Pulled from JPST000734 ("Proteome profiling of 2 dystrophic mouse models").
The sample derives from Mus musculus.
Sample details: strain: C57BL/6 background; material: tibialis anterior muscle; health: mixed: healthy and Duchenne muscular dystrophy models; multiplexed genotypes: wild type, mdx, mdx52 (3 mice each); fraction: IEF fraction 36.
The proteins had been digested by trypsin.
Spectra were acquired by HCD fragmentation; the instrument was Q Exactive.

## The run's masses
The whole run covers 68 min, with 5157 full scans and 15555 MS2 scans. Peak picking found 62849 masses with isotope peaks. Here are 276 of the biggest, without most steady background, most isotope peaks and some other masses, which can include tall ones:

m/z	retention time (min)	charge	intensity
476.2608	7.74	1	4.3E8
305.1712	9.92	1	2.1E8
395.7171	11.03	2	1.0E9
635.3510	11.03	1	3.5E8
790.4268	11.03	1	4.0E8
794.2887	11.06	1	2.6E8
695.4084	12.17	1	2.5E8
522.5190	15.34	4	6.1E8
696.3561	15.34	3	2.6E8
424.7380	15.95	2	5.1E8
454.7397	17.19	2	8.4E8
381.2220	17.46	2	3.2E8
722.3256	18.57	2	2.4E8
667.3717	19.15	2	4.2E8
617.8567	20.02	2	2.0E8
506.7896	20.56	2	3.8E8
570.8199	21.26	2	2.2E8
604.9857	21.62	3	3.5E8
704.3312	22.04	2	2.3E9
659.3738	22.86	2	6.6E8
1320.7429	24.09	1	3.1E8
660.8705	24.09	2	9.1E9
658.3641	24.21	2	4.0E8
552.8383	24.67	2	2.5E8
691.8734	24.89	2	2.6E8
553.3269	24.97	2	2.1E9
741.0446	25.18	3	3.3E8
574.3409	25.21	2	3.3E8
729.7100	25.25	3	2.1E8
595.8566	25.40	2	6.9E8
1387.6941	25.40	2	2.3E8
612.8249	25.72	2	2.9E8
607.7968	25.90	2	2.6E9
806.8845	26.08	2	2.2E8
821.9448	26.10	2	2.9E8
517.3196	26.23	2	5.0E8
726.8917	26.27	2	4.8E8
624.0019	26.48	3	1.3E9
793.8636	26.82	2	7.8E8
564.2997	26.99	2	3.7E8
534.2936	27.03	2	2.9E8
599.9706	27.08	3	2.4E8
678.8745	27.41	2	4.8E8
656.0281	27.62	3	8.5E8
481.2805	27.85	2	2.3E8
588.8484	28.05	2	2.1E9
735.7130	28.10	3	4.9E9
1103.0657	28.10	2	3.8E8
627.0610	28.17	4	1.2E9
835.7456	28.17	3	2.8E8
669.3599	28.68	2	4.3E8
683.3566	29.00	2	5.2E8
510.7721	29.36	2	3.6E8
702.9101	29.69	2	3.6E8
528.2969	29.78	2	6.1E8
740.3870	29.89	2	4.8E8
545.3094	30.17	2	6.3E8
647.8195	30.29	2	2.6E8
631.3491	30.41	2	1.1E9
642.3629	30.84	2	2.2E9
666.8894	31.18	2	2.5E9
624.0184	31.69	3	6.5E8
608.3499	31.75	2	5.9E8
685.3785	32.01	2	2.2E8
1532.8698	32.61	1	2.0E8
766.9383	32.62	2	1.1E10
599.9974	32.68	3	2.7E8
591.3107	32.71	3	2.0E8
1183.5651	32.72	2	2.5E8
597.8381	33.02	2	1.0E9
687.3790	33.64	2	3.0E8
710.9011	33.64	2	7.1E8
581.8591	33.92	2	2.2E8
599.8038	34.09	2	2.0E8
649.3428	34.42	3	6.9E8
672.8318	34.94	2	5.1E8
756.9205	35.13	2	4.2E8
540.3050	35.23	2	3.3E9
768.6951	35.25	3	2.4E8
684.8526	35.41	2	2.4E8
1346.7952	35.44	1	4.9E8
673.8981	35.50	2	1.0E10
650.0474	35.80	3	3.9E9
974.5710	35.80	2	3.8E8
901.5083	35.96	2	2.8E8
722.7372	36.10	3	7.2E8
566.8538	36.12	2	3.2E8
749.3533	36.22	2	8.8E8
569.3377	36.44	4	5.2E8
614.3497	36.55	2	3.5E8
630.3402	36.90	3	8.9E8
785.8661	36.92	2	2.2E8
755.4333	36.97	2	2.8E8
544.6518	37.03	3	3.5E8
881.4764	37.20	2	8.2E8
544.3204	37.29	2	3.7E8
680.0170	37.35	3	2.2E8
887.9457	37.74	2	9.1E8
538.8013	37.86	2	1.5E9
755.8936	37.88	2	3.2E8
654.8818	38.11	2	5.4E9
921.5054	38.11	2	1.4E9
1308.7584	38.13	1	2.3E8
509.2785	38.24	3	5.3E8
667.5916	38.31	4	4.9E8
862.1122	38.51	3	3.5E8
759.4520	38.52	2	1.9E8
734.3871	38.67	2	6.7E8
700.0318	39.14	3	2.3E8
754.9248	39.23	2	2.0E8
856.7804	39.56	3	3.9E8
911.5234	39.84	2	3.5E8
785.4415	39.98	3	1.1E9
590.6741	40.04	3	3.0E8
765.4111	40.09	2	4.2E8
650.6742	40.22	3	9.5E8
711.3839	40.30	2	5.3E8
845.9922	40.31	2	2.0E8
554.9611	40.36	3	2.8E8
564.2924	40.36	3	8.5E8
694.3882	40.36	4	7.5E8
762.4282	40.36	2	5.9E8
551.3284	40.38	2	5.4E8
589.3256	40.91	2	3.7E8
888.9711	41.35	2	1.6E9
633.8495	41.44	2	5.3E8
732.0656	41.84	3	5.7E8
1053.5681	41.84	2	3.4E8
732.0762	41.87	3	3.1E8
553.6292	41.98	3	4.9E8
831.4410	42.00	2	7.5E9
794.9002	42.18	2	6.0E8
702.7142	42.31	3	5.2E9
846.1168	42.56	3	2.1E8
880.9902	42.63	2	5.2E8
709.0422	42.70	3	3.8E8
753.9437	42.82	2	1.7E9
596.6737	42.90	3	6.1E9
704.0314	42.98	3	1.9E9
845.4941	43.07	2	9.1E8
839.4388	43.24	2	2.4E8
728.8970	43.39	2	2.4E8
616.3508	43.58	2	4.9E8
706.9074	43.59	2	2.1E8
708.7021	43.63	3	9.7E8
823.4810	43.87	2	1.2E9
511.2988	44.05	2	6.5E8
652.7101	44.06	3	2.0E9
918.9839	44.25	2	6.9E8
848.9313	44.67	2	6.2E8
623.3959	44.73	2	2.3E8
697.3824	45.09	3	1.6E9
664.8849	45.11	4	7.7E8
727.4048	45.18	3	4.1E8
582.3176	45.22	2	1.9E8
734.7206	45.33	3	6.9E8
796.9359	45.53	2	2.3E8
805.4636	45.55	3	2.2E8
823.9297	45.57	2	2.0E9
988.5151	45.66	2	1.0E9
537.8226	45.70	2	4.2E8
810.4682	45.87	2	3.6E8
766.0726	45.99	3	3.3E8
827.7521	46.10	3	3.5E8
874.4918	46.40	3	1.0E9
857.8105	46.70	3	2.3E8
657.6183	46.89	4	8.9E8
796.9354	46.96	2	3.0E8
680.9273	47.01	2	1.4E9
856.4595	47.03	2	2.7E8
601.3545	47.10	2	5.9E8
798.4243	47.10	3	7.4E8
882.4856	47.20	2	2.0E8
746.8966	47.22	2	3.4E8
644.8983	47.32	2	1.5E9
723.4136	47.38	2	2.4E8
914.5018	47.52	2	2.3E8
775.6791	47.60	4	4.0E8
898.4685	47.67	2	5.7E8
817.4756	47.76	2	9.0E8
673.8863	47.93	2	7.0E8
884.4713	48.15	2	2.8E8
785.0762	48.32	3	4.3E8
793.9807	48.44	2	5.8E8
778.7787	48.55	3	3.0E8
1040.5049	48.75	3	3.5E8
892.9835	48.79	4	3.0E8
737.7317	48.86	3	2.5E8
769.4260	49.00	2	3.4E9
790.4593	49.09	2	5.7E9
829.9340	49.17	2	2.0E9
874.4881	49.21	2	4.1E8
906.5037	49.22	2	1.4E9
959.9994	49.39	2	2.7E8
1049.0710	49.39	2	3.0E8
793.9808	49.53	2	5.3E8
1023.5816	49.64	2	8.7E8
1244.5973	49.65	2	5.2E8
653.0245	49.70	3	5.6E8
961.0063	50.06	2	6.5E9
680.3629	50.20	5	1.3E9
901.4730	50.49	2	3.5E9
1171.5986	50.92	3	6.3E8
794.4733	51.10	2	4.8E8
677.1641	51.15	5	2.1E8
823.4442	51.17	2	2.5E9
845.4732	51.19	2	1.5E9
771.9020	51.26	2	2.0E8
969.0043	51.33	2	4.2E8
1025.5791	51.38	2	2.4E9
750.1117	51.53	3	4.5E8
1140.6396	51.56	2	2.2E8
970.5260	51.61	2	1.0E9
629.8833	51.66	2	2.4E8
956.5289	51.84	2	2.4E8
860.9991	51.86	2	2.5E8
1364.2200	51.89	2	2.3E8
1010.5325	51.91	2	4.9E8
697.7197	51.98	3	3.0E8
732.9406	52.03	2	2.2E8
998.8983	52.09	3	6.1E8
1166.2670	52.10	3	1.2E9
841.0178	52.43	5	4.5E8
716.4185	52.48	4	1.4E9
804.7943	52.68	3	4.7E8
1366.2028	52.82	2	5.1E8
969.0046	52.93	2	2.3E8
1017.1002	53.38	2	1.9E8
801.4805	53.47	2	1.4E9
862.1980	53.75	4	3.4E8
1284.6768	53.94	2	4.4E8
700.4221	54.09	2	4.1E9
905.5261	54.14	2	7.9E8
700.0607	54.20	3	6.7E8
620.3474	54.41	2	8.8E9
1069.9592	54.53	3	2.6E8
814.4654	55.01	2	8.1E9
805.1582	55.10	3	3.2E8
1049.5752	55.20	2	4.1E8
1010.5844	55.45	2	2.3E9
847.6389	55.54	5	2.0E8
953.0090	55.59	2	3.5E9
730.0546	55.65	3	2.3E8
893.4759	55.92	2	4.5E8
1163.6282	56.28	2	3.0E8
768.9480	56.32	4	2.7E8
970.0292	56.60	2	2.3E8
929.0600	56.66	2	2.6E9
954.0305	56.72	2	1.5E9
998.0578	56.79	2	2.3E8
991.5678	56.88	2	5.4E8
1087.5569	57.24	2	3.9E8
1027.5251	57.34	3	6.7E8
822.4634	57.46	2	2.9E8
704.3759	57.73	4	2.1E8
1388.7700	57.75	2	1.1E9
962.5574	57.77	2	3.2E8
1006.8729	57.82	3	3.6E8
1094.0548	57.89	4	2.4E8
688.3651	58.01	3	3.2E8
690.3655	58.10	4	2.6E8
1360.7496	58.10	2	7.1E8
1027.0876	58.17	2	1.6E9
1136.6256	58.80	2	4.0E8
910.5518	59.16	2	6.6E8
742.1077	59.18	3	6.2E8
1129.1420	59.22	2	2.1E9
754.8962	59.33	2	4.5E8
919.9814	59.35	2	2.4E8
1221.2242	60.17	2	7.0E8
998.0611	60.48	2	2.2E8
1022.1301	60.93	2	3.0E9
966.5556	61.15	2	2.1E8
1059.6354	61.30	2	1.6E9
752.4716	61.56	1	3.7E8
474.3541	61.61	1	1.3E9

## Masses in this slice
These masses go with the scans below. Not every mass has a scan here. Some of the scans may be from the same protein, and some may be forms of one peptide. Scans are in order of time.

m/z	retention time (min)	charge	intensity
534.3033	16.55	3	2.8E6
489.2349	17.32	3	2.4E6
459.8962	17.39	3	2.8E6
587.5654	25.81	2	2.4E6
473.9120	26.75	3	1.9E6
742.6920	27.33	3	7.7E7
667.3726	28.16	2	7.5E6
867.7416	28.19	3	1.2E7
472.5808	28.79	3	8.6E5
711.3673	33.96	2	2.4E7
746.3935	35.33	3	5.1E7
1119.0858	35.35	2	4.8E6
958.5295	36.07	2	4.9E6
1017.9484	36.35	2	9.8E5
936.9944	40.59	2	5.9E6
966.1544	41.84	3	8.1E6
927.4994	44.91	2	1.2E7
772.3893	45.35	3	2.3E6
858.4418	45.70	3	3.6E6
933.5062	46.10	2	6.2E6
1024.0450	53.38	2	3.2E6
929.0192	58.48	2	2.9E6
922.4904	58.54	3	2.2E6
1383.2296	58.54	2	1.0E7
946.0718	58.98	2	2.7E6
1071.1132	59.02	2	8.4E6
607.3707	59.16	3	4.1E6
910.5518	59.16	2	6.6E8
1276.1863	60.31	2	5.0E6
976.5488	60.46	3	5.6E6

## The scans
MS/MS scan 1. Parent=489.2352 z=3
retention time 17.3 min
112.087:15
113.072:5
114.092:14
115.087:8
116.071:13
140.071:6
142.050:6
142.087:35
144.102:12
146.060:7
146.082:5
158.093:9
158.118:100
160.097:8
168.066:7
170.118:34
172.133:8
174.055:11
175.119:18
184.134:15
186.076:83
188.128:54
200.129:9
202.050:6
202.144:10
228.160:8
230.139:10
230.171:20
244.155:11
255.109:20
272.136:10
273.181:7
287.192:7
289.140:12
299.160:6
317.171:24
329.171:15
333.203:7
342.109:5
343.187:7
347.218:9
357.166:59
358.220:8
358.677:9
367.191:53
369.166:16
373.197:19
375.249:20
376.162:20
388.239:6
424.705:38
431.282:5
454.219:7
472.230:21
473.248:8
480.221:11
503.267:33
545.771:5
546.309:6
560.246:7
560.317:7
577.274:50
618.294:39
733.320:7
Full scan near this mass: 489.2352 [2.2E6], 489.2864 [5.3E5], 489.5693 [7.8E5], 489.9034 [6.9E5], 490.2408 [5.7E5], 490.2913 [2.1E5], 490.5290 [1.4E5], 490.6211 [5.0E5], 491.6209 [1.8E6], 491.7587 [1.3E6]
Peptide matches:
  (tmt)-GTDDDRPSW(diox)R [very likely, 90%]
Assigned peaks: 367.191 -> y5++ | 577.274 -> y4 | 618.294 -> b4 | 424.705 -> y6++ | 503.267 -> b3 | 230.171 -> cleaved tag | 376.162 -> y2-NH3 | 175.119 -> y1 | 112.087 -> immonium R-NH3 | 289.140 -> y4++ | 480.221 -> y3 | 358.677 -> y5-NH3++ | 158.093 -> y1-NH3 | 733.320 -> b5 | 287.192 -> b1 | 560.246 -> y4-NH3 | 388.239 -> b2

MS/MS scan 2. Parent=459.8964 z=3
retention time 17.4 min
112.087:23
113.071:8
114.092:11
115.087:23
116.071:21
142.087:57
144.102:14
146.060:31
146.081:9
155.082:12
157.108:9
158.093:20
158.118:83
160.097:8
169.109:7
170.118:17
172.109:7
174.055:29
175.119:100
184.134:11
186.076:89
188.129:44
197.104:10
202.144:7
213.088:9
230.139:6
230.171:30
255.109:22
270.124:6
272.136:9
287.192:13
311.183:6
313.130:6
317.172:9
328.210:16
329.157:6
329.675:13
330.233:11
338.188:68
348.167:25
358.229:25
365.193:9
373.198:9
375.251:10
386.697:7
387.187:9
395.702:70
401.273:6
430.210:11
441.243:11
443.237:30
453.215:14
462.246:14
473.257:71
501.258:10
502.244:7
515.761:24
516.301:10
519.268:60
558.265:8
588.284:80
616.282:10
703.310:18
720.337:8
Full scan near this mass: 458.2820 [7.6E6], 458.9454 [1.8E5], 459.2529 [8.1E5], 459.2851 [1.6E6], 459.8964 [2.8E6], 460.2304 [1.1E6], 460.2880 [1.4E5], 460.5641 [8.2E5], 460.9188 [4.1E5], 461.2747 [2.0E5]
Peptide matches:
  (tmt)-GADDDRGPW(kyn)R [very likely, 90%]
Assigned peaks: 175.119 -> y1 | 588.284 -> b4 | 473.257 -> b3 | 395.702 -> y6++ | 338.188 -> y5++ | 519.268 -> y4 | 230.171 -> cleaved tag | 348.167 -> y2-NH3 | 358.229 -> b2 | 112.087 -> immonium R-NH3 | 158.093 -> y1-NH3 | 703.310 -> b5 | 453.215 -> y7++ | 462.246 -> y3 | 287.192 -> b1 | 329.675 -> y5-NH3++ | 155.082 -> internal GP | 330.233 -> a2 | 430.210 -> b6++ | 501.258 -> y4-H2O | 272.136 -> internal DR | 365.193 -> y2 | 157.108 -> y1-H2O | 387.187 -> y6-NH3++ | 502.244 -> y4-NH3 | 386.697 -> y6-H2O++ | 311.183 -> internal RGP | 329.157 -> internal DRG

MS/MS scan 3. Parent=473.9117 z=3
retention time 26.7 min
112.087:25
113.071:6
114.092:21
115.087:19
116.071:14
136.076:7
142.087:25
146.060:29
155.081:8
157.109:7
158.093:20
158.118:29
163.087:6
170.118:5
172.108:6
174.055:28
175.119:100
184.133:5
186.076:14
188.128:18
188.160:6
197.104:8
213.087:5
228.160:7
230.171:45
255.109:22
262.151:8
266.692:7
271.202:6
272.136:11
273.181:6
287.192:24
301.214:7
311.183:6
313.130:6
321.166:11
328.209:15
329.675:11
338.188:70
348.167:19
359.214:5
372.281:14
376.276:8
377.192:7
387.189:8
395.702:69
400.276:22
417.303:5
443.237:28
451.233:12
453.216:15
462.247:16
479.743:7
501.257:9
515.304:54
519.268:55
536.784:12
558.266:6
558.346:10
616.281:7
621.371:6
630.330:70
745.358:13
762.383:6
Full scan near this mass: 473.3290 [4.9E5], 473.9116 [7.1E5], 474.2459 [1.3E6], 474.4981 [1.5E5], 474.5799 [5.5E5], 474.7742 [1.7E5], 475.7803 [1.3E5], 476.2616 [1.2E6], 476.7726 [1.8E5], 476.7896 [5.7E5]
Peptide matches:
  (tmt)-GLDDDRGPW(kyn)R [very likely, 90%]
Assigned peaks: 175.119 -> y1 | 630.330 -> b4 | 338.188 -> y5++ | 395.702 -> y6++ | 519.268 -> y4 | 515.304 -> b3 | 230.171 -> cleaved tag | 112.087 -> immonium R-NH3 | 287.192 -> b1 | 400.276 -> b2 | 158.093 -> y1-NH3 | 348.167 -> y2-NH3 | 462.247 -> y3 | 453.216 -> y7++ | 372.281 -> a2 | 745.358 -> b5 | 451.233 -> b6++ | 329.675 -> y5-NH3++ | 272.136 -> internal DR | 501.257 -> y4-H2O | 155.081 -> internal GP | 387.189 -> y6-NH3++ | 157.109 -> y1-H2O | 479.743 -> b7++ | 558.266 -> y9-H2O++ | 311.183 -> internal RGP

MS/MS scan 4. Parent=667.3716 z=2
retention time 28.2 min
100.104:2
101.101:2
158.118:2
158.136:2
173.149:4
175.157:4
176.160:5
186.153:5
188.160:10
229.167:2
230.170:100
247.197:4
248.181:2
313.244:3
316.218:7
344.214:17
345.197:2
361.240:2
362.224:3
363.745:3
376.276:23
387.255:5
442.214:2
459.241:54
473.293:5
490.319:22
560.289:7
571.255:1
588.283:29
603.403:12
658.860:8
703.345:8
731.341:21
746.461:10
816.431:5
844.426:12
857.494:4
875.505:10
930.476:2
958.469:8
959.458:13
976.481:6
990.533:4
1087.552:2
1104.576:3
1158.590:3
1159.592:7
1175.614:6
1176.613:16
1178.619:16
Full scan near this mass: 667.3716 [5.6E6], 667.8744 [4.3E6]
Peptide matches:
  (tmt)-NDEE(me)LNK(tmt) [very likely, 90%]
Assigned peaks: 230.170 -> cleaved tag | 459.241 -> b2 | 588.283 -> b3 | 376.276 -> y1 | 490.319 -> y2 | 731.341 -> b4 | 344.214 -> b1 | 603.403 -> y3 | 844.426 -> b5 | 746.461 -> y4 | 875.505 -> y5 | 958.469 -> b6 | 703.345 -> a4 | 658.860 -> p-NH3++ | 316.218 -> a1 | 560.289 -> a3 | 816.431 -> a5 | 473.293 -> y2-NH3 | 990.533 -> y6 | 857.494 -> y5-H2O | 442.214 -> b2-NH3 | 930.476 -> a6 | 571.255 -> b3-NH3

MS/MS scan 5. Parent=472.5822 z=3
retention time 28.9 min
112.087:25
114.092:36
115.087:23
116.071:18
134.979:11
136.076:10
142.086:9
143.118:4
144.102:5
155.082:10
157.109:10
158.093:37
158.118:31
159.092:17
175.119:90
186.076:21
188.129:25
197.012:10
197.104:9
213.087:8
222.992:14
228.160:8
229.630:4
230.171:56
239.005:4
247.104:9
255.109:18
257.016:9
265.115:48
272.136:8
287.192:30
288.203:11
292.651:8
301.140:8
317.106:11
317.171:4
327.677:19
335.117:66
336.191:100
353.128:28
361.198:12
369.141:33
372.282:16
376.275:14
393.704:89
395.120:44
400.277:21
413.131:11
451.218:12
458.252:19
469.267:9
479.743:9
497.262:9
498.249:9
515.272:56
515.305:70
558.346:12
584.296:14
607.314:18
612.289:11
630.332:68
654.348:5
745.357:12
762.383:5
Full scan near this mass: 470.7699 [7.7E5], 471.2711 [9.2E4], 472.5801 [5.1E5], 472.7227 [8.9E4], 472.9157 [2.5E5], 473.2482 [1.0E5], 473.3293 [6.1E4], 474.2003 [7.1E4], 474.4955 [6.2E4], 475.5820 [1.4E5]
Relative to scan 3, this peptide measures about 3.99 Da lighter. Shared peaks include scan 3's b1, b2, b3, b4, b5, b7++ and y1. Moved by the same mass, divided by the ion's charge: scan 3's y3 to 458.252, y4 to 515.272, y5++ to 336.191, y6++ to 393.704, y7++ to 451.218.
Peptide matches:
  (tmt)-GLDDDRGPWR [near certain, 99%]
Assigned peaks: 336.191 -> y5++ | 175.119 -> y1 | 393.704 -> y6++ | 515.305 -> b3 | 630.332 -> b4 | 230.171 -> cleaved tag | 515.272 -> y4 | 158.093 -> y1-NH3 | 287.192 -> b1 | 112.087 -> immonium R-NH3 | 400.277 -> b2 | 327.677 -> y5-NH3++ | 458.252 -> y3 | 159.092 -> immonium W | 372.282 -> a2 | 745.357 -> b5 | 361.198 -> y2 | 451.218 -> y7++ | 155.082 -> internal GP | 157.109 -> y1-H2O | 497.262 -> y4-H2O | 498.249 -> y4-NH3 | 479.743 -> b7++ | 272.136 -> internal DR | 654.348 -> y5-NH3 | 229.630 -> y3++

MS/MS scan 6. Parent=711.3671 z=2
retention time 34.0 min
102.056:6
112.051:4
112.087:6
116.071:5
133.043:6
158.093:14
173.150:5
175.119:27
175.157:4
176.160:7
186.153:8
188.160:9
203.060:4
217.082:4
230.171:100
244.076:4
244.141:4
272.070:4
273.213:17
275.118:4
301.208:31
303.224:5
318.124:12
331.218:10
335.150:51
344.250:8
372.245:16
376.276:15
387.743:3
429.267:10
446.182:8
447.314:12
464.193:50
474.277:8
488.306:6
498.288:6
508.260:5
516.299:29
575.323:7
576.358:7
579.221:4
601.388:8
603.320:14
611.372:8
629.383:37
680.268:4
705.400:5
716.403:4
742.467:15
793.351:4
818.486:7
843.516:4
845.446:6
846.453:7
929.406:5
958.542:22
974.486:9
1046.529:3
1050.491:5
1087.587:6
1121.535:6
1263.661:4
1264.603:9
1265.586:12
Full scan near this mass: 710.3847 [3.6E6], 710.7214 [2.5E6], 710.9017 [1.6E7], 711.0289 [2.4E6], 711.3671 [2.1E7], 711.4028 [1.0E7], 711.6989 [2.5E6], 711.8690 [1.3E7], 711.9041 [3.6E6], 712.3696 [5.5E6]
Peptide matches:
  (tmt)-AAGSLLTDEC(cam)R [near certain, 99%]
Assigned peaks: 230.171 -> cleaved tag | 335.150 -> y2 | 464.193 -> y3 | 629.383 -> b5 | 301.208 -> b1 | 516.299 -> b4 | 175.119 -> y1 | 958.542 -> b8 | 273.213 -> a1 | 372.245 -> b2 | 742.467 -> b6 | 158.093 -> y1-NH3 | 318.124 -> y2-NH3 | 429.267 -> b3 | 601.388 -> a5 | 611.372 -> b5-H2O | 446.182 -> y3-H2O | 344.250 -> a2 | 1087.587 -> b9 | 1121.535 -> y10 | 112.087 -> immonium R-NH3 | 488.306 -> a4 | 498.288 -> b4-H2O | 102.056 -> immonium E | 133.043 -> immonium C(cam) | 1050.491 -> y9 | 680.268 -> y5 | 843.516 -> b7 | 579.221 -> y4 | 793.351 -> y6 | 217.082 -> internal TD

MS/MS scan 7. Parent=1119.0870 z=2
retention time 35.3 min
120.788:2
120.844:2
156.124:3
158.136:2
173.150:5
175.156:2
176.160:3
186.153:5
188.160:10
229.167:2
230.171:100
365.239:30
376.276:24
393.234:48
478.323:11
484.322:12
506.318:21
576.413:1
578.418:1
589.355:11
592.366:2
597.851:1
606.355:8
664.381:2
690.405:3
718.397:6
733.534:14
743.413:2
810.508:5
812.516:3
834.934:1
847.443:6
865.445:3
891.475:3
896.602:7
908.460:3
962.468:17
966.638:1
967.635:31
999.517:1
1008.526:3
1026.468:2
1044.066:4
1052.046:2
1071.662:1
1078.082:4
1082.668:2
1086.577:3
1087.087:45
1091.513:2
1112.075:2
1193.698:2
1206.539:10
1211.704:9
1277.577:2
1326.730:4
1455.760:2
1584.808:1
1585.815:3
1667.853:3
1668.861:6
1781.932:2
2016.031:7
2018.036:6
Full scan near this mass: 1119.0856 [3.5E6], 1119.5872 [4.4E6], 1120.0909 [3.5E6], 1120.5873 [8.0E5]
Peptide matches:
  (tmt)-YLM(ox)EEDEDAYK(tmt)K(tmt) [near certain, 99%]
Assigned peaks: 230.171 -> cleaved tag | 393.234 -> b1 | 1087.087 -> p-CH4SO++ | 967.635 -> y4 | 365.239 -> a1 | 376.276 -> y1 | 506.318 -> b2 | 962.468 -> b6-CH4SO | 733.534 -> y2 | 478.323 -> a2 | 589.355 -> b3-CH4SO | 1206.539 -> b8-CH4SO | 1211.704 -> y6 | 606.355 -> y6++ | 896.602 -> y3 | 847.443 -> b5-CH4SO | 718.397 -> b4-CH4SO | 1668.861 -> y10-CH4SO isotope | 1326.730 -> y7 | 1667.853 -> y10-CH4SO | 1585.815 -> y9 isotope | 1026.468 -> b6 | 1277.577 -> b9-CH4SO | 1082.668 -> y5 | 1193.698 -> y6-H2O | 592.366 -> internal AYK(tmt) | 1091.513 -> b7-CH4SO | 1584.808 -> y9

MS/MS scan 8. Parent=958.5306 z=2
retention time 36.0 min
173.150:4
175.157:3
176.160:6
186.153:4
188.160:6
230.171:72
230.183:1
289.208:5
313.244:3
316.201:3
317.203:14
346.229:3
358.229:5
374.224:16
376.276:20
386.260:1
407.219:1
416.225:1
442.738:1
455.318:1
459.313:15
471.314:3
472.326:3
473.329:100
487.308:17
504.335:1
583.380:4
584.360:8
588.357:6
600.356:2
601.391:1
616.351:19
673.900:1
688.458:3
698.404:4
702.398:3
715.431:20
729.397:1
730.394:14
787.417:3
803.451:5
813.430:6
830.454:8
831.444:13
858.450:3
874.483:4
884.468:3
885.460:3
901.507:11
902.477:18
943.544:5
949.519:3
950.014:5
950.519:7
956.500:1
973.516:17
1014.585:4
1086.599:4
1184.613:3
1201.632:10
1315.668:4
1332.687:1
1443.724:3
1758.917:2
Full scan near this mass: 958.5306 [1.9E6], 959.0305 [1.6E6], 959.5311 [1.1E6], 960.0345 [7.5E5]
Peptide matches:
  (tmt)-SGLENTAALDNQPK(tmt) [near certain, 99%]
Assigned peaks: 473.329 -> y2 | 230.171 -> cleaved tag | 376.276 -> y1 | 715.431 -> y4 | 616.351 -> b4 | 902.477 -> b7 | 487.308 -> b3 | 973.516 -> b8 | 374.224 -> b2 | 459.313 -> a3 | 317.203 -> b1 | 730.394 -> b5 | 831.444 -> b6 | 1201.632 -> b10 | 584.360 -> y3-NH3 | 830.454 -> y5 | 950.519 -> p-NH3++ isotope | 588.357 -> a4 | 813.430 -> b6-H2O | 803.451 -> a6 | 943.544 -> y6 | 950.014 -> p-NH3++ | 289.208 -> a1 | 1014.585 -> y7 | 583.380 -> y3-H2O | 698.404 -> y4-NH3 | 874.483 -> a7 | 1086.599 -> b9 | 1315.668 -> b11 | 346.229 -> a2 | 1443.724 -> b12 | 884.468 -> b7-H2O | 949.519 -> p-H2O++ | 885.460 -> b7-NH3 | 702.398 -> a5 | 601.391 -> y3 | 455.318 -> y2-H2O

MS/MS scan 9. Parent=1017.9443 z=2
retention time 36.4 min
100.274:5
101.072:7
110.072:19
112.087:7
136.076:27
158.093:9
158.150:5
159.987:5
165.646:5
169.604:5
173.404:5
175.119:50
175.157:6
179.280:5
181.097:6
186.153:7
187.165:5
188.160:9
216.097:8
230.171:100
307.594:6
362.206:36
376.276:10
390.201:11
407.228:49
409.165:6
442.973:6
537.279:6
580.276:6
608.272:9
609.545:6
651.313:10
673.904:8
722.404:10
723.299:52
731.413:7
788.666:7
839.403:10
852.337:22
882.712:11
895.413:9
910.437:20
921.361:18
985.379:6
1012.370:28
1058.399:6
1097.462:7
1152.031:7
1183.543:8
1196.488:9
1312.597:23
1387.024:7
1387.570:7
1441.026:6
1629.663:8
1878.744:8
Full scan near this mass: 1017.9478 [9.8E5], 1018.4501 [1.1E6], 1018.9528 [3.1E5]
Peptide matches:
  (tmt)-C(cam)W(diox)DEC(cam)IASSQYQAR [very likely, 90%]
Assigned peaks: 230.171 -> cleaved tag | 723.299 -> b3 | 175.119 -> y1 | 362.206 -> a1 | 1012.370 -> b5 | 136.076 -> immonium Y | 1312.597 -> y11 | 852.337 -> b4 | 910.437 -> y8 | 390.201 -> b1 | 839.403 -> y7 | 158.093 -> y1-NH3 | 1196.488 -> b7 | 608.272 -> b2 | 216.097 -> internal SQ | 1183.543 -> y10 | 101.072 -> immonium Q | 112.087 -> immonium R-NH3 | 580.276 -> a2 | 537.279 -> y4

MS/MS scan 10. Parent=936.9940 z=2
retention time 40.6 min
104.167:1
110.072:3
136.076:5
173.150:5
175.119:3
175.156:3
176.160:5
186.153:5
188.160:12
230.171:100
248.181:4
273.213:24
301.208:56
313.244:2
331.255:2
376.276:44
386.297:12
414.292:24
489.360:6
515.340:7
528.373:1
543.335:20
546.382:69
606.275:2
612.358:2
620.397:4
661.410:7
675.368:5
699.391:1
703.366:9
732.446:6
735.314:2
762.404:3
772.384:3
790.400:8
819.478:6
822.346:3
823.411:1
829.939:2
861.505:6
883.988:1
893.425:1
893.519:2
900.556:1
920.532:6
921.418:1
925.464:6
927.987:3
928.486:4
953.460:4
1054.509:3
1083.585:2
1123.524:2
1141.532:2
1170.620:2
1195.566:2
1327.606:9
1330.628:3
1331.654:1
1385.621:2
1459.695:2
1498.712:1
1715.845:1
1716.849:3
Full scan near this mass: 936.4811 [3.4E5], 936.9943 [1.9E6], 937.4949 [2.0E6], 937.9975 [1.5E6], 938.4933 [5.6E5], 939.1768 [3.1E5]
Peptide matches:
  (tmt)-AIEC(cam)SYTSADGLK(tmt) [near certain, 99%]
Assigned peaks: 230.171 -> cleaved tag | 546.382 -> y3 | 301.208 -> b1 | 376.276 -> y1 | 414.292 -> b2 | 273.213 -> a1 | 543.335 -> b3 | 386.297 -> a2 | 703.366 -> b4 | 1327.606 -> b10 | 790.400 -> b5 | 661.410 -> y4 | 515.340 -> a3 | 732.446 -> y5 | 920.532 -> y7 | 819.478 -> y6 | 925.464 -> a6 | 489.360 -> y2 | 675.368 -> a4 | 136.076 -> immonium Y | 928.486 -> p-NH3++ | 953.460 -> b6 | 772.384 -> b5-H2O | 927.987 -> p-H2O++ | 762.404 -> a5 | 1054.509 -> b7 | 1170.620 -> y9 | 1141.532 -> b8 | 1083.585 -> y8 | 1459.695 -> y11 | 1123.524 -> b8-H2O | 528.373 -> y3-H2O

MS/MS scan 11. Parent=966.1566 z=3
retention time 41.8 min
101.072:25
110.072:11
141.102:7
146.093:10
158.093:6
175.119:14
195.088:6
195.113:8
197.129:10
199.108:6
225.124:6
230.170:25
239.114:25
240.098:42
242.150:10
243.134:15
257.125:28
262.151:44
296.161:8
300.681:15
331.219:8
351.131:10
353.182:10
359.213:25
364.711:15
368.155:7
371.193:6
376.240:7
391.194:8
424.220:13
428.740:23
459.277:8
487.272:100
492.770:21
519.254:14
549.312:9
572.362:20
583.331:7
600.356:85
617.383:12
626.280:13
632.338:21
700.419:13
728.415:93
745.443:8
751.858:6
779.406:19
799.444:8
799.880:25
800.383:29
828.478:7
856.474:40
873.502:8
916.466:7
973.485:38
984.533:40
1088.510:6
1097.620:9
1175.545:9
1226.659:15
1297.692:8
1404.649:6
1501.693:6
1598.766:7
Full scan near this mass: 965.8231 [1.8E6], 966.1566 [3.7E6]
Peptide matches:
  (tmt)-EQLQQQLEAPPTQSDGHFLQESR isolated at M+1 [near certain, 99%]
Assigned peaks: 487.272 -> b2 | 728.415 -> b4 | 600.356 -> b3 | 262.151 -> y2 | 856.474 -> b5 | 984.533 -> b6 | 973.485 -> y8 | 800.383 -> y14++ isotope | 257.125 -> internal QQ | 799.880 -> y14++ | 101.072 -> immonium Q | 359.213 -> b1 | 230.170 -> cleaved tag | 632.338 -> y5 | 572.362 -> a3 | 779.406 -> y6 | 243.134 -> internal LE | 1226.659 -> b8 | 175.119 -> y1 | 519.254 -> y4 | 424.220 -> internal PPTQ | 700.419 -> a4 | 626.280 -> internal PPTQSD | 110.072 -> immonium H | 242.150 -> internal QL | 353.182 -> internal QLE-H2O | 1175.545 -> y10 | 1097.620 -> b7 | 459.277 -> a2 | 331.219 -> a1 | 296.161 -> internal PPT | 195.113 -> internal PP | 391.194 -> y3 | 1297.692 -> b9 | 583.331 -> b3-NH3 | 916.466 -> y7 | 828.478 -> a5 | 1598.766 -> y14 | 158.093 -> y1-NH3 | 225.124 -> internal LE-H2O | 371.193 -> internal QLE | 195.088 -> internal GH | 1501.693 -> y13 | 1088.510 -> y9 | 1404.649 -> y12 | 199.108 -> internal PT

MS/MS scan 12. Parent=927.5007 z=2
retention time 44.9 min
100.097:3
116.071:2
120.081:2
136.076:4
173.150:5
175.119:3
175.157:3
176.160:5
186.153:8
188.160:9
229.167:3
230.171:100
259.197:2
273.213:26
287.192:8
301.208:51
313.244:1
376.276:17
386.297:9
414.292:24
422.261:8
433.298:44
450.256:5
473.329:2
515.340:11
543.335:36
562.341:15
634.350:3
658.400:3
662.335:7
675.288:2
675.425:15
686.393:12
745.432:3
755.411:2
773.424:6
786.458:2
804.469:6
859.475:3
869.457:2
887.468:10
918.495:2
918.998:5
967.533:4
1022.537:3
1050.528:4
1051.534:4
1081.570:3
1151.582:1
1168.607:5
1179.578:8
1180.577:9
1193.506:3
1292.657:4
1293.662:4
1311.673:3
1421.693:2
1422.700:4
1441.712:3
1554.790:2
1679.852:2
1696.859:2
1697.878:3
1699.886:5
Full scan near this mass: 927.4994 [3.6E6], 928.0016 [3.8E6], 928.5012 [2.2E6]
Peptide matches:
  (tmt)-ALEE(me)SNYELEGK(tmt) [very likely, 90%]
Assigned peaks: 230.171 -> cleaved tag | 301.208 -> b1 | 433.298 -> y2 | 543.335 -> b3 | 273.213 -> a1 | 414.292 -> b2 | 376.276 -> y1 | 675.425 -> y4 | 562.341 -> y3 | 686.393 -> b4 | 515.340 -> a3 | 887.468 -> b6 | 386.297 -> a2 | 1180.577 -> b8 isotope | 1179.578 -> b8 | 804.469 -> y5 | 773.424 -> b5 | 1168.607 -> y8 | 967.533 -> y6 | 1422.700 -> y10-H2O | 1051.534 -> b7 isotope | 1050.528 -> b7 | 1293.662 -> y9-H2O | 136.076 -> immonium Y | 1292.657 -> b9 | 1311.673 -> y9 | 658.400 -> y4-NH3 | 1081.570 -> y7 | 1022.537 -> a7 | 859.475 -> a6 | 745.432 -> a5 | 869.457 -> b6-H2O | 1421.693 -> b10 | 786.458 -> y5-H2O | 755.411 -> b5-H2O | 918.495 -> p-H2O++ | 1151.582 -> y8-NH3

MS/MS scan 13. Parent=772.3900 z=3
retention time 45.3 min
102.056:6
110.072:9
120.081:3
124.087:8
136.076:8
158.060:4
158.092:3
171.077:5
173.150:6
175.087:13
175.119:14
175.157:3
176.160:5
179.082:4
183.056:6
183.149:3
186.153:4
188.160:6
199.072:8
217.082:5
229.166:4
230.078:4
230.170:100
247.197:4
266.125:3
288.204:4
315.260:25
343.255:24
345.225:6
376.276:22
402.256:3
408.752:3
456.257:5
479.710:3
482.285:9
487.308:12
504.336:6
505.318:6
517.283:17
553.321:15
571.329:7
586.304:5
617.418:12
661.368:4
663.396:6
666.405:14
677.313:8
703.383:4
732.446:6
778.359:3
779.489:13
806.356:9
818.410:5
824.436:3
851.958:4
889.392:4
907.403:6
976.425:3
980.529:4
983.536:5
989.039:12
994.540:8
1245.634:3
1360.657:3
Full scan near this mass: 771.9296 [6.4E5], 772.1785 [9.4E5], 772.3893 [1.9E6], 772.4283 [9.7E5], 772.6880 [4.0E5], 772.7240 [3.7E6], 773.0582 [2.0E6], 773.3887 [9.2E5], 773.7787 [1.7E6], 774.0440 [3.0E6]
Peptide matches:
  (tmt)-TADC(cam)ETSEADNILLAGHLR [near certain, 99%]
Assigned peaks: 230.170 -> cleaved tag | 517.283 -> b3 | 553.321 -> y5 | 175.119 -> y1 | 666.405 -> y6 | 779.489 -> y7 | 806.356 -> b5 | 482.285 -> y4 | 110.072 -> immonium H | 677.313 -> b4 | 102.056 -> immonium E | 907.403 -> b6 | 661.368 -> y12++ | 288.204 -> y2 | 889.392 -> b6-H2O | 266.125 -> internal AGH | 402.256 -> b2 | 158.092 -> y1-NH3 | 778.359 -> a5 | 976.425 -> b7-H2O

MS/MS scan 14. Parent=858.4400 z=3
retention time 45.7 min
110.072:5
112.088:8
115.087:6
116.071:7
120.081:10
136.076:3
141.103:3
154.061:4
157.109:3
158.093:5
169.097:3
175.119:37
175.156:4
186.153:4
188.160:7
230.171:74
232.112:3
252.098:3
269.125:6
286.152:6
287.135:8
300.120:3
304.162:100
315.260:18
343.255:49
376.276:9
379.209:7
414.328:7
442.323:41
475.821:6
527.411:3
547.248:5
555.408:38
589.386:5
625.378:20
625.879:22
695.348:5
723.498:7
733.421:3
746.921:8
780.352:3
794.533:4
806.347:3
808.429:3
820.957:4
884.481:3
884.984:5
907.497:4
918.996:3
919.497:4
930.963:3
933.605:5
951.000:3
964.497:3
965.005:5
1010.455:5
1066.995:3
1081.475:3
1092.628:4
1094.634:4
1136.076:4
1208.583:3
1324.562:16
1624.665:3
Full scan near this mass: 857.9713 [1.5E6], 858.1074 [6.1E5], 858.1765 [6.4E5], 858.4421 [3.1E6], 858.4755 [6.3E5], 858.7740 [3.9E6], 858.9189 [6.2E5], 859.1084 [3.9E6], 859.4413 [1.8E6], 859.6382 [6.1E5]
Peptide matches:
  (tmt)-LVLPAARPSDGGEFQC(cam)VAGDER [near certain, 99%]
Assigned peaks: 304.162 -> y2 | 230.171 -> cleaved tag | 343.255 -> b1 | 442.323 -> b2 | 555.408 -> b3 | 175.119 -> y1 | 625.879 -> b10++ isotope | 625.378 -> b10++ | 315.260 -> a1 | 1324.562 -> y12 | 120.081 -> immonium F | 287.135 -> y2-NH3 | 112.088 -> immonium R-NH3 | 746.921 -> b13++ | 723.498 -> b5 | 414.328 -> a2 | 286.152 -> y2-H2O | 475.821 -> b7++ | 158.093 -> y1-NH3 | 884.984 -> b15++ isotope | 933.605 -> b7-NH3 | 547.248 -> y5 | 965.005 -> b16++ isotope | 794.533 -> b6 | 169.097 -> internal PA | 527.411 -> a3 | 141.103 -> internal PA-CO | 1081.475 -> y9 | 884.481 -> b15++ | 157.109 -> y1-H2O | 300.120 -> internal PSD | 806.347 -> y7 | 964.497 -> b16++

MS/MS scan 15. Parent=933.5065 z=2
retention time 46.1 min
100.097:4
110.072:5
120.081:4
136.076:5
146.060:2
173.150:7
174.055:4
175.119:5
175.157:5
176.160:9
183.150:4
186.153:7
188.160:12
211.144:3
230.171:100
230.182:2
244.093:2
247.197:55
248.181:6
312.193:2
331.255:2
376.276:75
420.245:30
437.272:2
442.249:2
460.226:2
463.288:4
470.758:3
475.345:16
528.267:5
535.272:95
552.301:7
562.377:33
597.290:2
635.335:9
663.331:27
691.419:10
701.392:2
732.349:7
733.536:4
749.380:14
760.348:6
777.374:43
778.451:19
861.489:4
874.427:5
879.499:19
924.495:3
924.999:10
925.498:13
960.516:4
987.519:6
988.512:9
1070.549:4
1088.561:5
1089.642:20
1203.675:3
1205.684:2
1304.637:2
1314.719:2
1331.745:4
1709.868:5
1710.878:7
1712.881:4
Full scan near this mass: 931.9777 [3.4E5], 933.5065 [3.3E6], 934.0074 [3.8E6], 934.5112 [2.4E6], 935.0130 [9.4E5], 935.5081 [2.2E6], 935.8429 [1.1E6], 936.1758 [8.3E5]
Peptide matches:
  (tmt)-W(kyn)DQNPLTSESVK(tmt) [very likely, 90%]
Assigned peaks: 230.171 -> cleaved tag | 535.272 -> b2 | 376.276 -> y1 | 777.374 -> b4 | 562.377 -> y3 | 420.245 -> b1 | 663.331 -> b3 | 1089.642 -> y8 | 778.451 -> y5 | 879.499 -> y6 | 475.345 -> y2 | 749.380 -> a4 | 925.498 -> p-NH3++ isotope | 924.999 -> p-NH3++ | 691.419 -> y4 | 635.335 -> a3 | 987.519 -> b6 | 760.348 -> b4-NH3 | 1088.561 -> b7 | 874.427 -> b5 | 528.267 -> internal PLTSE | 183.150 -> internal PL-CO | 1070.549 -> b7-H2O | 861.489 -> y6-H2O | 1331.745 -> y10 | 924.495 -> p-H2O++ | 1203.675 -> y9 | 211.144 -> internal PL | 1304.637 -> b9 | 1314.719 -> y10-NH3 | 312.193 -> internal PLT | 244.093 -> internal DQ

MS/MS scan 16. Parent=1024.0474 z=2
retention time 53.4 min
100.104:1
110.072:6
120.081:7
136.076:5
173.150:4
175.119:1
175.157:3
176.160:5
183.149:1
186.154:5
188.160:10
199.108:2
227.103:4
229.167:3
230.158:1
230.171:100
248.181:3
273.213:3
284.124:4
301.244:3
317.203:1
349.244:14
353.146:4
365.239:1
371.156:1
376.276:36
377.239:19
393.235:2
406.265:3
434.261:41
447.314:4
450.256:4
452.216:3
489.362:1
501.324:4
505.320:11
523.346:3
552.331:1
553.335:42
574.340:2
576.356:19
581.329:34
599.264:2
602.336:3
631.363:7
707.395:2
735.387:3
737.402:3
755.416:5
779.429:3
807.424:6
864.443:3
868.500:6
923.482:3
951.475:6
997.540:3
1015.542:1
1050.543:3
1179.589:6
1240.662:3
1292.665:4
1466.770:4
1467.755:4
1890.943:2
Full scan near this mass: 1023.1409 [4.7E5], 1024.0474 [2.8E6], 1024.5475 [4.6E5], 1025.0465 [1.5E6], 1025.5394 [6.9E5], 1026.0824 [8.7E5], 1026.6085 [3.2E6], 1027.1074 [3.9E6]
Peptide matches: unidentified

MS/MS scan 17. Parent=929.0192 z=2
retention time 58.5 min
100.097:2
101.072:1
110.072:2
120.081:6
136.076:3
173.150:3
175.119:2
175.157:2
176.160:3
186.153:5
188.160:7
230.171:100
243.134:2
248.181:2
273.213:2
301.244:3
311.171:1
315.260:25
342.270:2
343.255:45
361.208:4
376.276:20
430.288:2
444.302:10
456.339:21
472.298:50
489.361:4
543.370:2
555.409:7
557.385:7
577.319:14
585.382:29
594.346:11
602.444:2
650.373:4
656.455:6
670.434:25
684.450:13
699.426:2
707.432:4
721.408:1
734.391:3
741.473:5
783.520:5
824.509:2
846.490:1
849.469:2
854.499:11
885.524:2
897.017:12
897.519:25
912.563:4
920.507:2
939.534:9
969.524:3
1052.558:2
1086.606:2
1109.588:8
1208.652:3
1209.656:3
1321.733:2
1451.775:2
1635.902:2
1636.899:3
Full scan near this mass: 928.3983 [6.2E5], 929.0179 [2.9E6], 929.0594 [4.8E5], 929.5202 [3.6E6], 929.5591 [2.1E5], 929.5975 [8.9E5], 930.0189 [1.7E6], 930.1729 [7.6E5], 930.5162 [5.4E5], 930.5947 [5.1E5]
Peptide matches:
  (tmt)-LELVGM(ox)DFIW(diox)K(tmt) [very likely, 90%]
Assigned peaks: 230.171 -> cleaved tag | 472.298 -> b2 | 343.255 -> b1 | 585.382 -> b3 | 315.260 -> a1 | 897.519 -> p-CH4SO++ isotope | 376.276 -> y1 | 577.319 -> y2-NH3 | 684.450 -> b4 | 897.017 -> p-CH4SO++ | 854.499 -> y4 | 594.346 -> y2 | 444.302 -> a2 | 939.534 -> b7-CH4SO | 1109.588 -> y7-CH4SO | 557.385 -> a3 | 656.455 -> a4 | 120.081 -> immonium F | 741.473 -> b5 | 707.432 -> y3 | 1209.656 -> y8-CH4SO isotope | 969.524 -> y5 | 1208.652 -> y8-CH4SO | 1086.606 -> b8-CH4SO | 920.507 -> p-NH3++ | 824.509 -> b6-CH4SO | 1052.558 -> y6-CH4SO | 1321.733 -> y9-CH4SO | 243.134 -> internal EL

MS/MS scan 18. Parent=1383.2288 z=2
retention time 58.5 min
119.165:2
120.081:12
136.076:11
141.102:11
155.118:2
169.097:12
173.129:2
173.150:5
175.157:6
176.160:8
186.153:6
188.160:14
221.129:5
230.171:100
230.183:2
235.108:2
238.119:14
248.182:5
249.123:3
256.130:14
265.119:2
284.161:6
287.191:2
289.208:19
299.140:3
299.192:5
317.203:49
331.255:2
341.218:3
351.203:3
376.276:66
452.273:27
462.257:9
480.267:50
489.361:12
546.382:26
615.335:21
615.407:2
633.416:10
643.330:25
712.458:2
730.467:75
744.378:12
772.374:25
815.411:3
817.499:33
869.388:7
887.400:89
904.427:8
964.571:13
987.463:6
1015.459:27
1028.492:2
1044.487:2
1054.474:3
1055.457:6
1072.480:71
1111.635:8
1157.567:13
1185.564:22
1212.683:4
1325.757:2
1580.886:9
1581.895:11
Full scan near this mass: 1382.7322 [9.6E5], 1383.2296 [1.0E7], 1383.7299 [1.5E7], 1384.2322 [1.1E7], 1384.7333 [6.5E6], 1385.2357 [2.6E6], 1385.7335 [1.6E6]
Peptide matches:
  (tmt)-SYYEDQGIPASITFFSPSGLK(tmt) [near certain, 99%]
Assigned peaks: 230.171 -> cleaved tag | 887.400 -> b5 | 730.467 -> y5 | 1072.480 -> b7 | 376.276 -> y1 | 480.267 -> b2 | 317.203 -> b1 | 817.499 -> y6 | 1015.459 -> b6 | 452.273 -> a2 | 546.382 -> y3 | 772.374 -> b4 | 643.330 -> b3 | 1185.564 -> b8 | 615.335 -> a3 | 289.208 -> a1 | 256.130 -> internal PAS | 238.119 -> internal PAS-H2O | 1157.567 -> a8 | 964.571 -> y7 | 489.361 -> y2 | 169.097 -> internal PA | 120.081 -> immonium F | 744.378 -> a4 | 136.076 -> immonium Y | 141.102 -> internal PA-CO | 1581.895 -> y13 isotope | 633.416 -> y4 | 1580.886 -> y13 | 462.257 -> b2-H2O | 1111.635 -> y8 | 869.388 -> b5-H2O | 987.463 -> a6 | 1055.457 -> b7-NH3 | 221.129 -> internal TF-CO | 1212.683 -> y9 | 249.123 -> internal TF | 1054.474 -> b7-H2O | 1044.487 -> a7 | 615.407 -> y4-H2O | 712.458 -> y5-H2O | 1325.757 -> y10 | 235.108 -> internal FS

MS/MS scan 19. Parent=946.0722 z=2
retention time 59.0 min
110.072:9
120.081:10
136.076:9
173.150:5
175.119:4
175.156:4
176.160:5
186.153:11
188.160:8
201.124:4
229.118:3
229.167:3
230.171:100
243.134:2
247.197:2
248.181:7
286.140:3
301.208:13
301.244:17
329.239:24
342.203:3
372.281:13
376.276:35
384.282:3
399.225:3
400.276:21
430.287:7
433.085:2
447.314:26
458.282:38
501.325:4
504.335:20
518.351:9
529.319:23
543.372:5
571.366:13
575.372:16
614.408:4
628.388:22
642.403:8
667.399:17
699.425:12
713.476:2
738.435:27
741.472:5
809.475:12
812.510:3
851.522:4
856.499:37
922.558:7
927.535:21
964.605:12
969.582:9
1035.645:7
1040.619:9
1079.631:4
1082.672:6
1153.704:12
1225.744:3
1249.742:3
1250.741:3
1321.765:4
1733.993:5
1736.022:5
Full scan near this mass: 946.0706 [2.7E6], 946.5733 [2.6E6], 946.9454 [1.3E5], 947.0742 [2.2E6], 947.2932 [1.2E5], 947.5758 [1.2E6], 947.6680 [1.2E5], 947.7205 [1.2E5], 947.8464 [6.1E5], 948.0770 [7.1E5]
Peptide matches:
  (tmt)-VELGIDLLAYGAK(tmt)A [near certain, 99%]
Assigned peaks: 230.171 -> cleaved tag | 458.282 -> b2 | 856.499 -> b6 | 738.435 -> y5 | 447.314 -> y2 | 329.239 -> b1 | 628.388 -> b4 | 301.244 -> a1 | 575.372 -> y4 | 571.366 -> b3 | 809.475 -> y6 | 1153.704 -> b9 | 969.582 -> b7 | 136.076 -> immonium Y | 518.351 -> y3 | 1035.645 -> y8 | 430.287 -> a2 | 922.558 -> y7 | 1082.672 -> b8 | 741.472 -> b5 | 543.372 -> a3 | 501.325 -> y3-NH3 | 201.124 -> internal ID-CO | 342.203 -> internal IDL | 286.140 -> internal GID | 399.225 -> internal LGID | 229.118 -> internal ID | 713.476 -> a5 | 243.134 -> internal EL

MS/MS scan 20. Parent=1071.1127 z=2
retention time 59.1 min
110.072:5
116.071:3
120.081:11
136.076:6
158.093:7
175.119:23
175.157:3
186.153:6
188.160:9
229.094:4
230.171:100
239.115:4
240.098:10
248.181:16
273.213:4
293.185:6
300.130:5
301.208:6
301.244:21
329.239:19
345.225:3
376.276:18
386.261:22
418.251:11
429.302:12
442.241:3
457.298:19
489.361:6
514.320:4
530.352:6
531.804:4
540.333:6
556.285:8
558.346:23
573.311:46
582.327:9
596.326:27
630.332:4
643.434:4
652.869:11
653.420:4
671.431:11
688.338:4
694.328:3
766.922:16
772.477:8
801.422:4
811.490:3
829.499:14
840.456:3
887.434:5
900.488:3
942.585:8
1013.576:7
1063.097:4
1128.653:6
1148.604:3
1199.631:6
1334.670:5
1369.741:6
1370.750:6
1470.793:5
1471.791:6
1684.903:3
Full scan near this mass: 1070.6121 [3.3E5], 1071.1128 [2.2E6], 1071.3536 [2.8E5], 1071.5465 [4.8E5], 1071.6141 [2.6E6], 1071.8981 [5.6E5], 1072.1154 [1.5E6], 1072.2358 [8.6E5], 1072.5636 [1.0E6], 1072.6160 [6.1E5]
Peptide matches:
  (tmt)-VGATLTGIGELVLDNNAVR [near certain, 99%]
Assigned peaks: 230.171 -> cleaved tag | 573.311 -> y5 | 558.346 -> b4 | 175.119 -> y1 | 386.261 -> b2 | 301.244 -> a1 | 457.298 -> b3 | 329.239 -> b1 | 829.499 -> b7 | 429.302 -> a3 | 671.431 -> b5 | 772.477 -> b6 | 942.585 -> b8 | 556.285 -> y5-NH3 | 1013.576 -> y9 | 158.093 -> y1-NH3 | 1199.631 -> y11 | 1370.750 -> y13 isotope | 540.333 -> b4-H2O | 1369.741 -> y13 | 530.352 -> a4 | 1471.791 -> y14 isotope | 1128.653 -> b10 | 1470.793 -> y14 | 300.130 -> internal NNA | 653.420 -> b5-H2O | 643.434 -> a5 | 688.338 -> y6 | 801.422 -> y7 | 229.094 -> internal NN | 442.241 -> y4-NH3 | 900.488 -> y8 | 811.490 -> b7-H2O | 345.225 -> y3

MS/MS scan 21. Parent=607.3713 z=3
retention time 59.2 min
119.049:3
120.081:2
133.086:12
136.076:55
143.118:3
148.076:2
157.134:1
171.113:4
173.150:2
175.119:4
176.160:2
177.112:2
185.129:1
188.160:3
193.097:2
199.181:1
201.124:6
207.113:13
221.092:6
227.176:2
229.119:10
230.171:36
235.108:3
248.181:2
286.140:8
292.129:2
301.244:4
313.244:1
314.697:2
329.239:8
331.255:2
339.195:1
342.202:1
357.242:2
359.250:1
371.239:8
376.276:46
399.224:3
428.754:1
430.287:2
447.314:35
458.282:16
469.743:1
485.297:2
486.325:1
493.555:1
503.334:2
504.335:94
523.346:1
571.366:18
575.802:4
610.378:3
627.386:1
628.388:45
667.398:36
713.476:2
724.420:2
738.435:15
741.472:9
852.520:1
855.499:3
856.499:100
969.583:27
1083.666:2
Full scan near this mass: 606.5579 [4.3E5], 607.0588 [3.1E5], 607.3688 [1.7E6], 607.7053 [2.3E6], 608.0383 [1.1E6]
Compared with scan 19, this peptide measures about 71.04 Da lighter. Shared peaks include that scan's b1, b2, b3, b4, b5, b6 and b7. Moved by the same mass: that scan's y2 to 376.276 (y1 here), y3 to 447.314 (y2 here), y4 to 504.335 (y3 here), y5 to 667.398 (y4 here), y6 to 738.435 (y5 here).
Peptide matches:
  (tmt)-VELGIDLLAYGAK(tmt) [near certain, 99%]
Assigned peaks: 856.499 -> b6 | 504.335 -> y3 | 136.076 -> immonium Y | 376.276 -> y1 | 628.388 -> b4 | 667.398 -> y4 | 230.171 -> cleaved tag | 447.314 -> y2 | 969.583 -> b7 | 571.366 -> b3 | 458.282 -> b2 | 738.435 -> y5 | 207.113 -> internal AY-CO | 229.119 -> internal ID | 741.472 -> b5 | 286.140 -> internal GID | 329.239 -> b1 | 201.124 -> internal ID-CO | 221.092 -> internal YG | 171.113 -> internal LG | 301.244 -> a1 | 610.378 -> b4-H2O | 235.108 -> internal AY | 143.118 -> internal LG-CO | 399.224 -> internal LGID | 292.129 -> internal AYG | 193.097 -> internal YG-CO | 227.176 -> internal LL | 713.476 -> a5 | 430.287 -> a2 | 157.134 -> internal LA-CO | 199.181 -> internal LL-CO | 486.325 -> y3-H2O | 185.129 -> internal LA | 342.202 -> internal IDL | 359.250 -> y1-NH3

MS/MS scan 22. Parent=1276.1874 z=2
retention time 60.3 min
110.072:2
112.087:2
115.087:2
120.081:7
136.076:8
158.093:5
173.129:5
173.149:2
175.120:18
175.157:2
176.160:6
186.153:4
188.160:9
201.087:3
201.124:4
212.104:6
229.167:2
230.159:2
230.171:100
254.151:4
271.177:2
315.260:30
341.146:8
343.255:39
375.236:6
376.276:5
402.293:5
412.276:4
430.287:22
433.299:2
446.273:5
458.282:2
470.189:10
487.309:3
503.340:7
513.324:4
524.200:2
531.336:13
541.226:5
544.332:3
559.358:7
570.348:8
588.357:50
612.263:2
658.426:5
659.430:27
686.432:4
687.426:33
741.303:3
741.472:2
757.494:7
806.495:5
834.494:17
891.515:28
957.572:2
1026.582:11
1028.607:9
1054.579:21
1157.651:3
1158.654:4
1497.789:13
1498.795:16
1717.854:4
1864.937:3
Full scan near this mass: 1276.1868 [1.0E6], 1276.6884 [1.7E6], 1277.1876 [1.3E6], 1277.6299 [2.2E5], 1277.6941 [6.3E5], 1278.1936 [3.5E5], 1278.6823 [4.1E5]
Peptide matches:
  (tmt)-ISTGVFGYPNEEAAEVVLASLR [near certain, 99%]
Assigned peaks: 230.171 -> cleaved tag | 588.357 -> b4 | 343.255 -> b1 | 687.426 -> b5 | 315.260 -> a1 | 891.515 -> b7 | 659.430 -> a5 | 430.287 -> b2 | 1054.579 -> b8 | 175.120 -> y1 | 834.494 -> b6 | 1498.795 -> y14 isotope | 1497.789 -> y14 | 531.336 -> b3 | 1026.582 -> a8 | 470.189 -> internal PNEE | 1028.607 -> y10 | 341.146 -> internal PNE | 136.076 -> immonium Y | 570.348 -> b4-H2O | 120.081 -> immonium F | 559.358 -> y5 | 757.494 -> y7 | 503.340 -> a3 | 375.236 -> y3 | 212.104 -> internal PN | 158.093 -> y1-NH3 | 446.273 -> y4 | 402.293 -> a2 | 173.129 -> internal SL-CO | 806.495 -> a6 | 658.426 -> y6 | 541.226 -> internal PNEEA | 201.124 -> internal SL | 513.324 -> b3-H2O | 412.276 -> b2-H2O | 1158.654 -> y11 isotope | 201.087 -> internal EA | 1864.937 -> y17 | 1157.651 -> y11 | 612.263 -> internal PNEEAA | 112.087 -> immonium R-NH3 | 271.177 -> y2-NH3 | 957.572 -> y9

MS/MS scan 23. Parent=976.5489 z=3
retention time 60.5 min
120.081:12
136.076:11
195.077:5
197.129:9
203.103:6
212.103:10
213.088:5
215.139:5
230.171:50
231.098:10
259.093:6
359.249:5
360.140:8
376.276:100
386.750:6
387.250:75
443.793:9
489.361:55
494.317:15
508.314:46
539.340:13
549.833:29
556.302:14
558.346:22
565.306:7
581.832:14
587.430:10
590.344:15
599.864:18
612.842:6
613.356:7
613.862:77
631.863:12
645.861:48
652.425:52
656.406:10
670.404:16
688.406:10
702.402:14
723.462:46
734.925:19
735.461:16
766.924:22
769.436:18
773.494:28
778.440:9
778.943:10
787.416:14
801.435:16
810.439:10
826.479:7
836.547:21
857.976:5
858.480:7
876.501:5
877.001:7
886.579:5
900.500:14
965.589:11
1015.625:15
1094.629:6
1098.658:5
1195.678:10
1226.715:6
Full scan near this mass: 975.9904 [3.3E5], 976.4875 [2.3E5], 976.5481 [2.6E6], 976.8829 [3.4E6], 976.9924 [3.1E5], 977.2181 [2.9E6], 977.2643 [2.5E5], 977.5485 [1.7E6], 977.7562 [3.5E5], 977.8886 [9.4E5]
Peptide matches:
  (tmt)-K(tmt)ADLEM(ox)QIESLTEELAYLK(tmt) [near certain, 99%]
Assigned peaks: 376.276 -> y1 | 387.250 -> b3++ | 489.361 -> y2 | 652.425 -> y3 | 230.171 -> cleaved tag | 645.861 -> b7++ | 508.314 -> b5++ | 723.462 -> y4 | 773.494 -> b3 | 766.924 -> b9++ | 836.547 -> y5 | 801.435 -> b10-H2O++ | 1015.625 -> b5 | 702.402 -> b8++ | 581.832 -> b6++ | 965.589 -> y6 | 136.076 -> immonium Y | 231.098 -> internal TE | 810.439 -> b10++ | 587.430 -> b1 | 1195.678 -> y8 | 443.793 -> b4++ | 197.129 -> internal LT-H2O | 360.140 -> internal TEE | 858.480 -> b11-H2O++ isotope | 1226.715 -> b7-CH4SO | 1094.629 -> y7 | 203.103 -> internal TE-CO | 259.093 -> internal EE | 215.139 -> internal LT | 857.976 -> b11-H2O++ | 886.579 -> b4 | 1098.658 -> b6-CH4SO | 359.249 -> y1-NH3 | 213.088 -> internal TE-H2O

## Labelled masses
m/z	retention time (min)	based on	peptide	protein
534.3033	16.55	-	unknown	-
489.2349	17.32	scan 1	(tmt)-GTDDDRPSW(diox)R	Eif3a
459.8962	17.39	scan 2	(tmt)-GADDDRGPW(kyn)R	Eif3a
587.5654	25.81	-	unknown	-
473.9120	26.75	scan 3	(tmt)-GLDDDRGPW(kyn)R	Eif3a
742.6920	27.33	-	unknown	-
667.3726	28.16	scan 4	(tmt)-NDEE(me)LNK(tmt)	H2ac4 (or a close relative)
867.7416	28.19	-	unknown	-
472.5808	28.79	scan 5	(tmt)-GLDDDRGPWR	Eif3a
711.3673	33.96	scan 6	(tmt)-AAGSLLTDEC(cam)R	Macrod1
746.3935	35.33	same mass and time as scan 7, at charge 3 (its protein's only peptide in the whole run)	(tmt)-YLM(ox)EEDEDAYK(tmt)K(tmt)	Rpl5 (rests on one peptide)
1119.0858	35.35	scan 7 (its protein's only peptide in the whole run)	(tmt)-YLM(ox)EEDEDAYK(tmt)K(tmt)	Rpl5 (rests on one peptide)
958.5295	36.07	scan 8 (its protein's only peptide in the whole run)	(tmt)-SGLENTAALDNQPK(tmt)	Mia2 (rests on one peptide)
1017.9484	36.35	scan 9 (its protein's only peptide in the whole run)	(tmt)-C(cam)W(diox)DEC(cam)IASSQYQAR	Xdh (rests on one peptide)
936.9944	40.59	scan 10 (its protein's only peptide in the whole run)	(tmt)-AIEC(cam)SYTSADGLK(tmt)	Dhcr7 (rests on one peptide)
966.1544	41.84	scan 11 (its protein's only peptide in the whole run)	(tmt)-EQLQQQLEAPPTQSDGHFLQESR isolated at M+1	Sync (rests on one peptide)
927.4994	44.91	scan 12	(tmt)-ALEE(me)SNYELEGK(tmt)	KRT10 of Homo sapiens (or a close relative), a contaminant
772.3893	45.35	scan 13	(tmt)-TADC(cam)ETSEADNILLAGHLR	Usp24
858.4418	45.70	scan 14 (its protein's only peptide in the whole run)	(tmt)-LVLPAARPSDGGEFQC(cam)VAGDER	Obsl1 (rests on one peptide)
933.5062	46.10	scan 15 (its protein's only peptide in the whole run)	(tmt)-W(kyn)DQNPLTSESVK(tmt)	Pgm2 (rests on one peptide)
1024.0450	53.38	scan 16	unknown	-
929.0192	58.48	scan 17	(tmt)-LELVGM(ox)DFIW(diox)K(tmt)	Usp24
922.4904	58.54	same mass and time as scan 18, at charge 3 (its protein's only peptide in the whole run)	(tmt)-SYYEDQGIPASITFFSPSGLK(tmt)	Uros (rests on one peptide)
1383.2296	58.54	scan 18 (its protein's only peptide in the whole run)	(tmt)-SYYEDQGIPASITFFSPSGLK(tmt)	Uros (rests on one peptide)
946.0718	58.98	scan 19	(tmt)-VELGIDLLAYGAK(tmt)A	Myoz1
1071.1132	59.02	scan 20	(tmt)-VGATLTGIGELVLDNNAVR	Mul1
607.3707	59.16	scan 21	(tmt)-VELGIDLLAYGAK(tmt)	Myoz1
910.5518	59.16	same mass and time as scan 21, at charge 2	(tmt)-VELGIDLLAYGAK(tmt)	Myoz1
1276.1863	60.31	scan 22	(tmt)-ISTGVFGYPNEEAAEVVLASLR	Macrod1
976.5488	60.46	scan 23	(tmt)-K(tmt)ADLEM(ox)QIESLTEELAYLK(tmt)	KRT10 of Homo sapiens (or a close relative), a contaminant

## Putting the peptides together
- Scans 1, 2, 3 and 5: 3 peptides of Eukaryotic translation initiation factor 3 subunit A (Eif3a, P23116). These scans cover residues 981-990, 1082-1091 and 1102-1111 of its 1344 residues.
- Scans 6 and 22: 2 peptides of ADP-ribose glycohydrolase MACROD1 (Macrod1, Q922B1). These scans cover residues 188-198 and 265-286 of its 323 residues.
- Scans 12 and 23: 2 peptides of Keratin, type I cytoskeletal 10 (KRT10, P13645, Homo sapiens), a common contaminant. These scans cover residues 166-177 and 266-284 of its 584 residues.
- Scans 13 and 17: 2 peptides of Ubiquitin carboxyl-terminal hydrolase 24 (Usp24, B1AY13). These scans cover residues 815-825 and 1550-1568 of its 2617 residues.
- Scans 19 and 21: 2 peptides of Myozenin-1 (Myoz1, Q9JK37). These scans cover residues 197-210 of its 296 residues.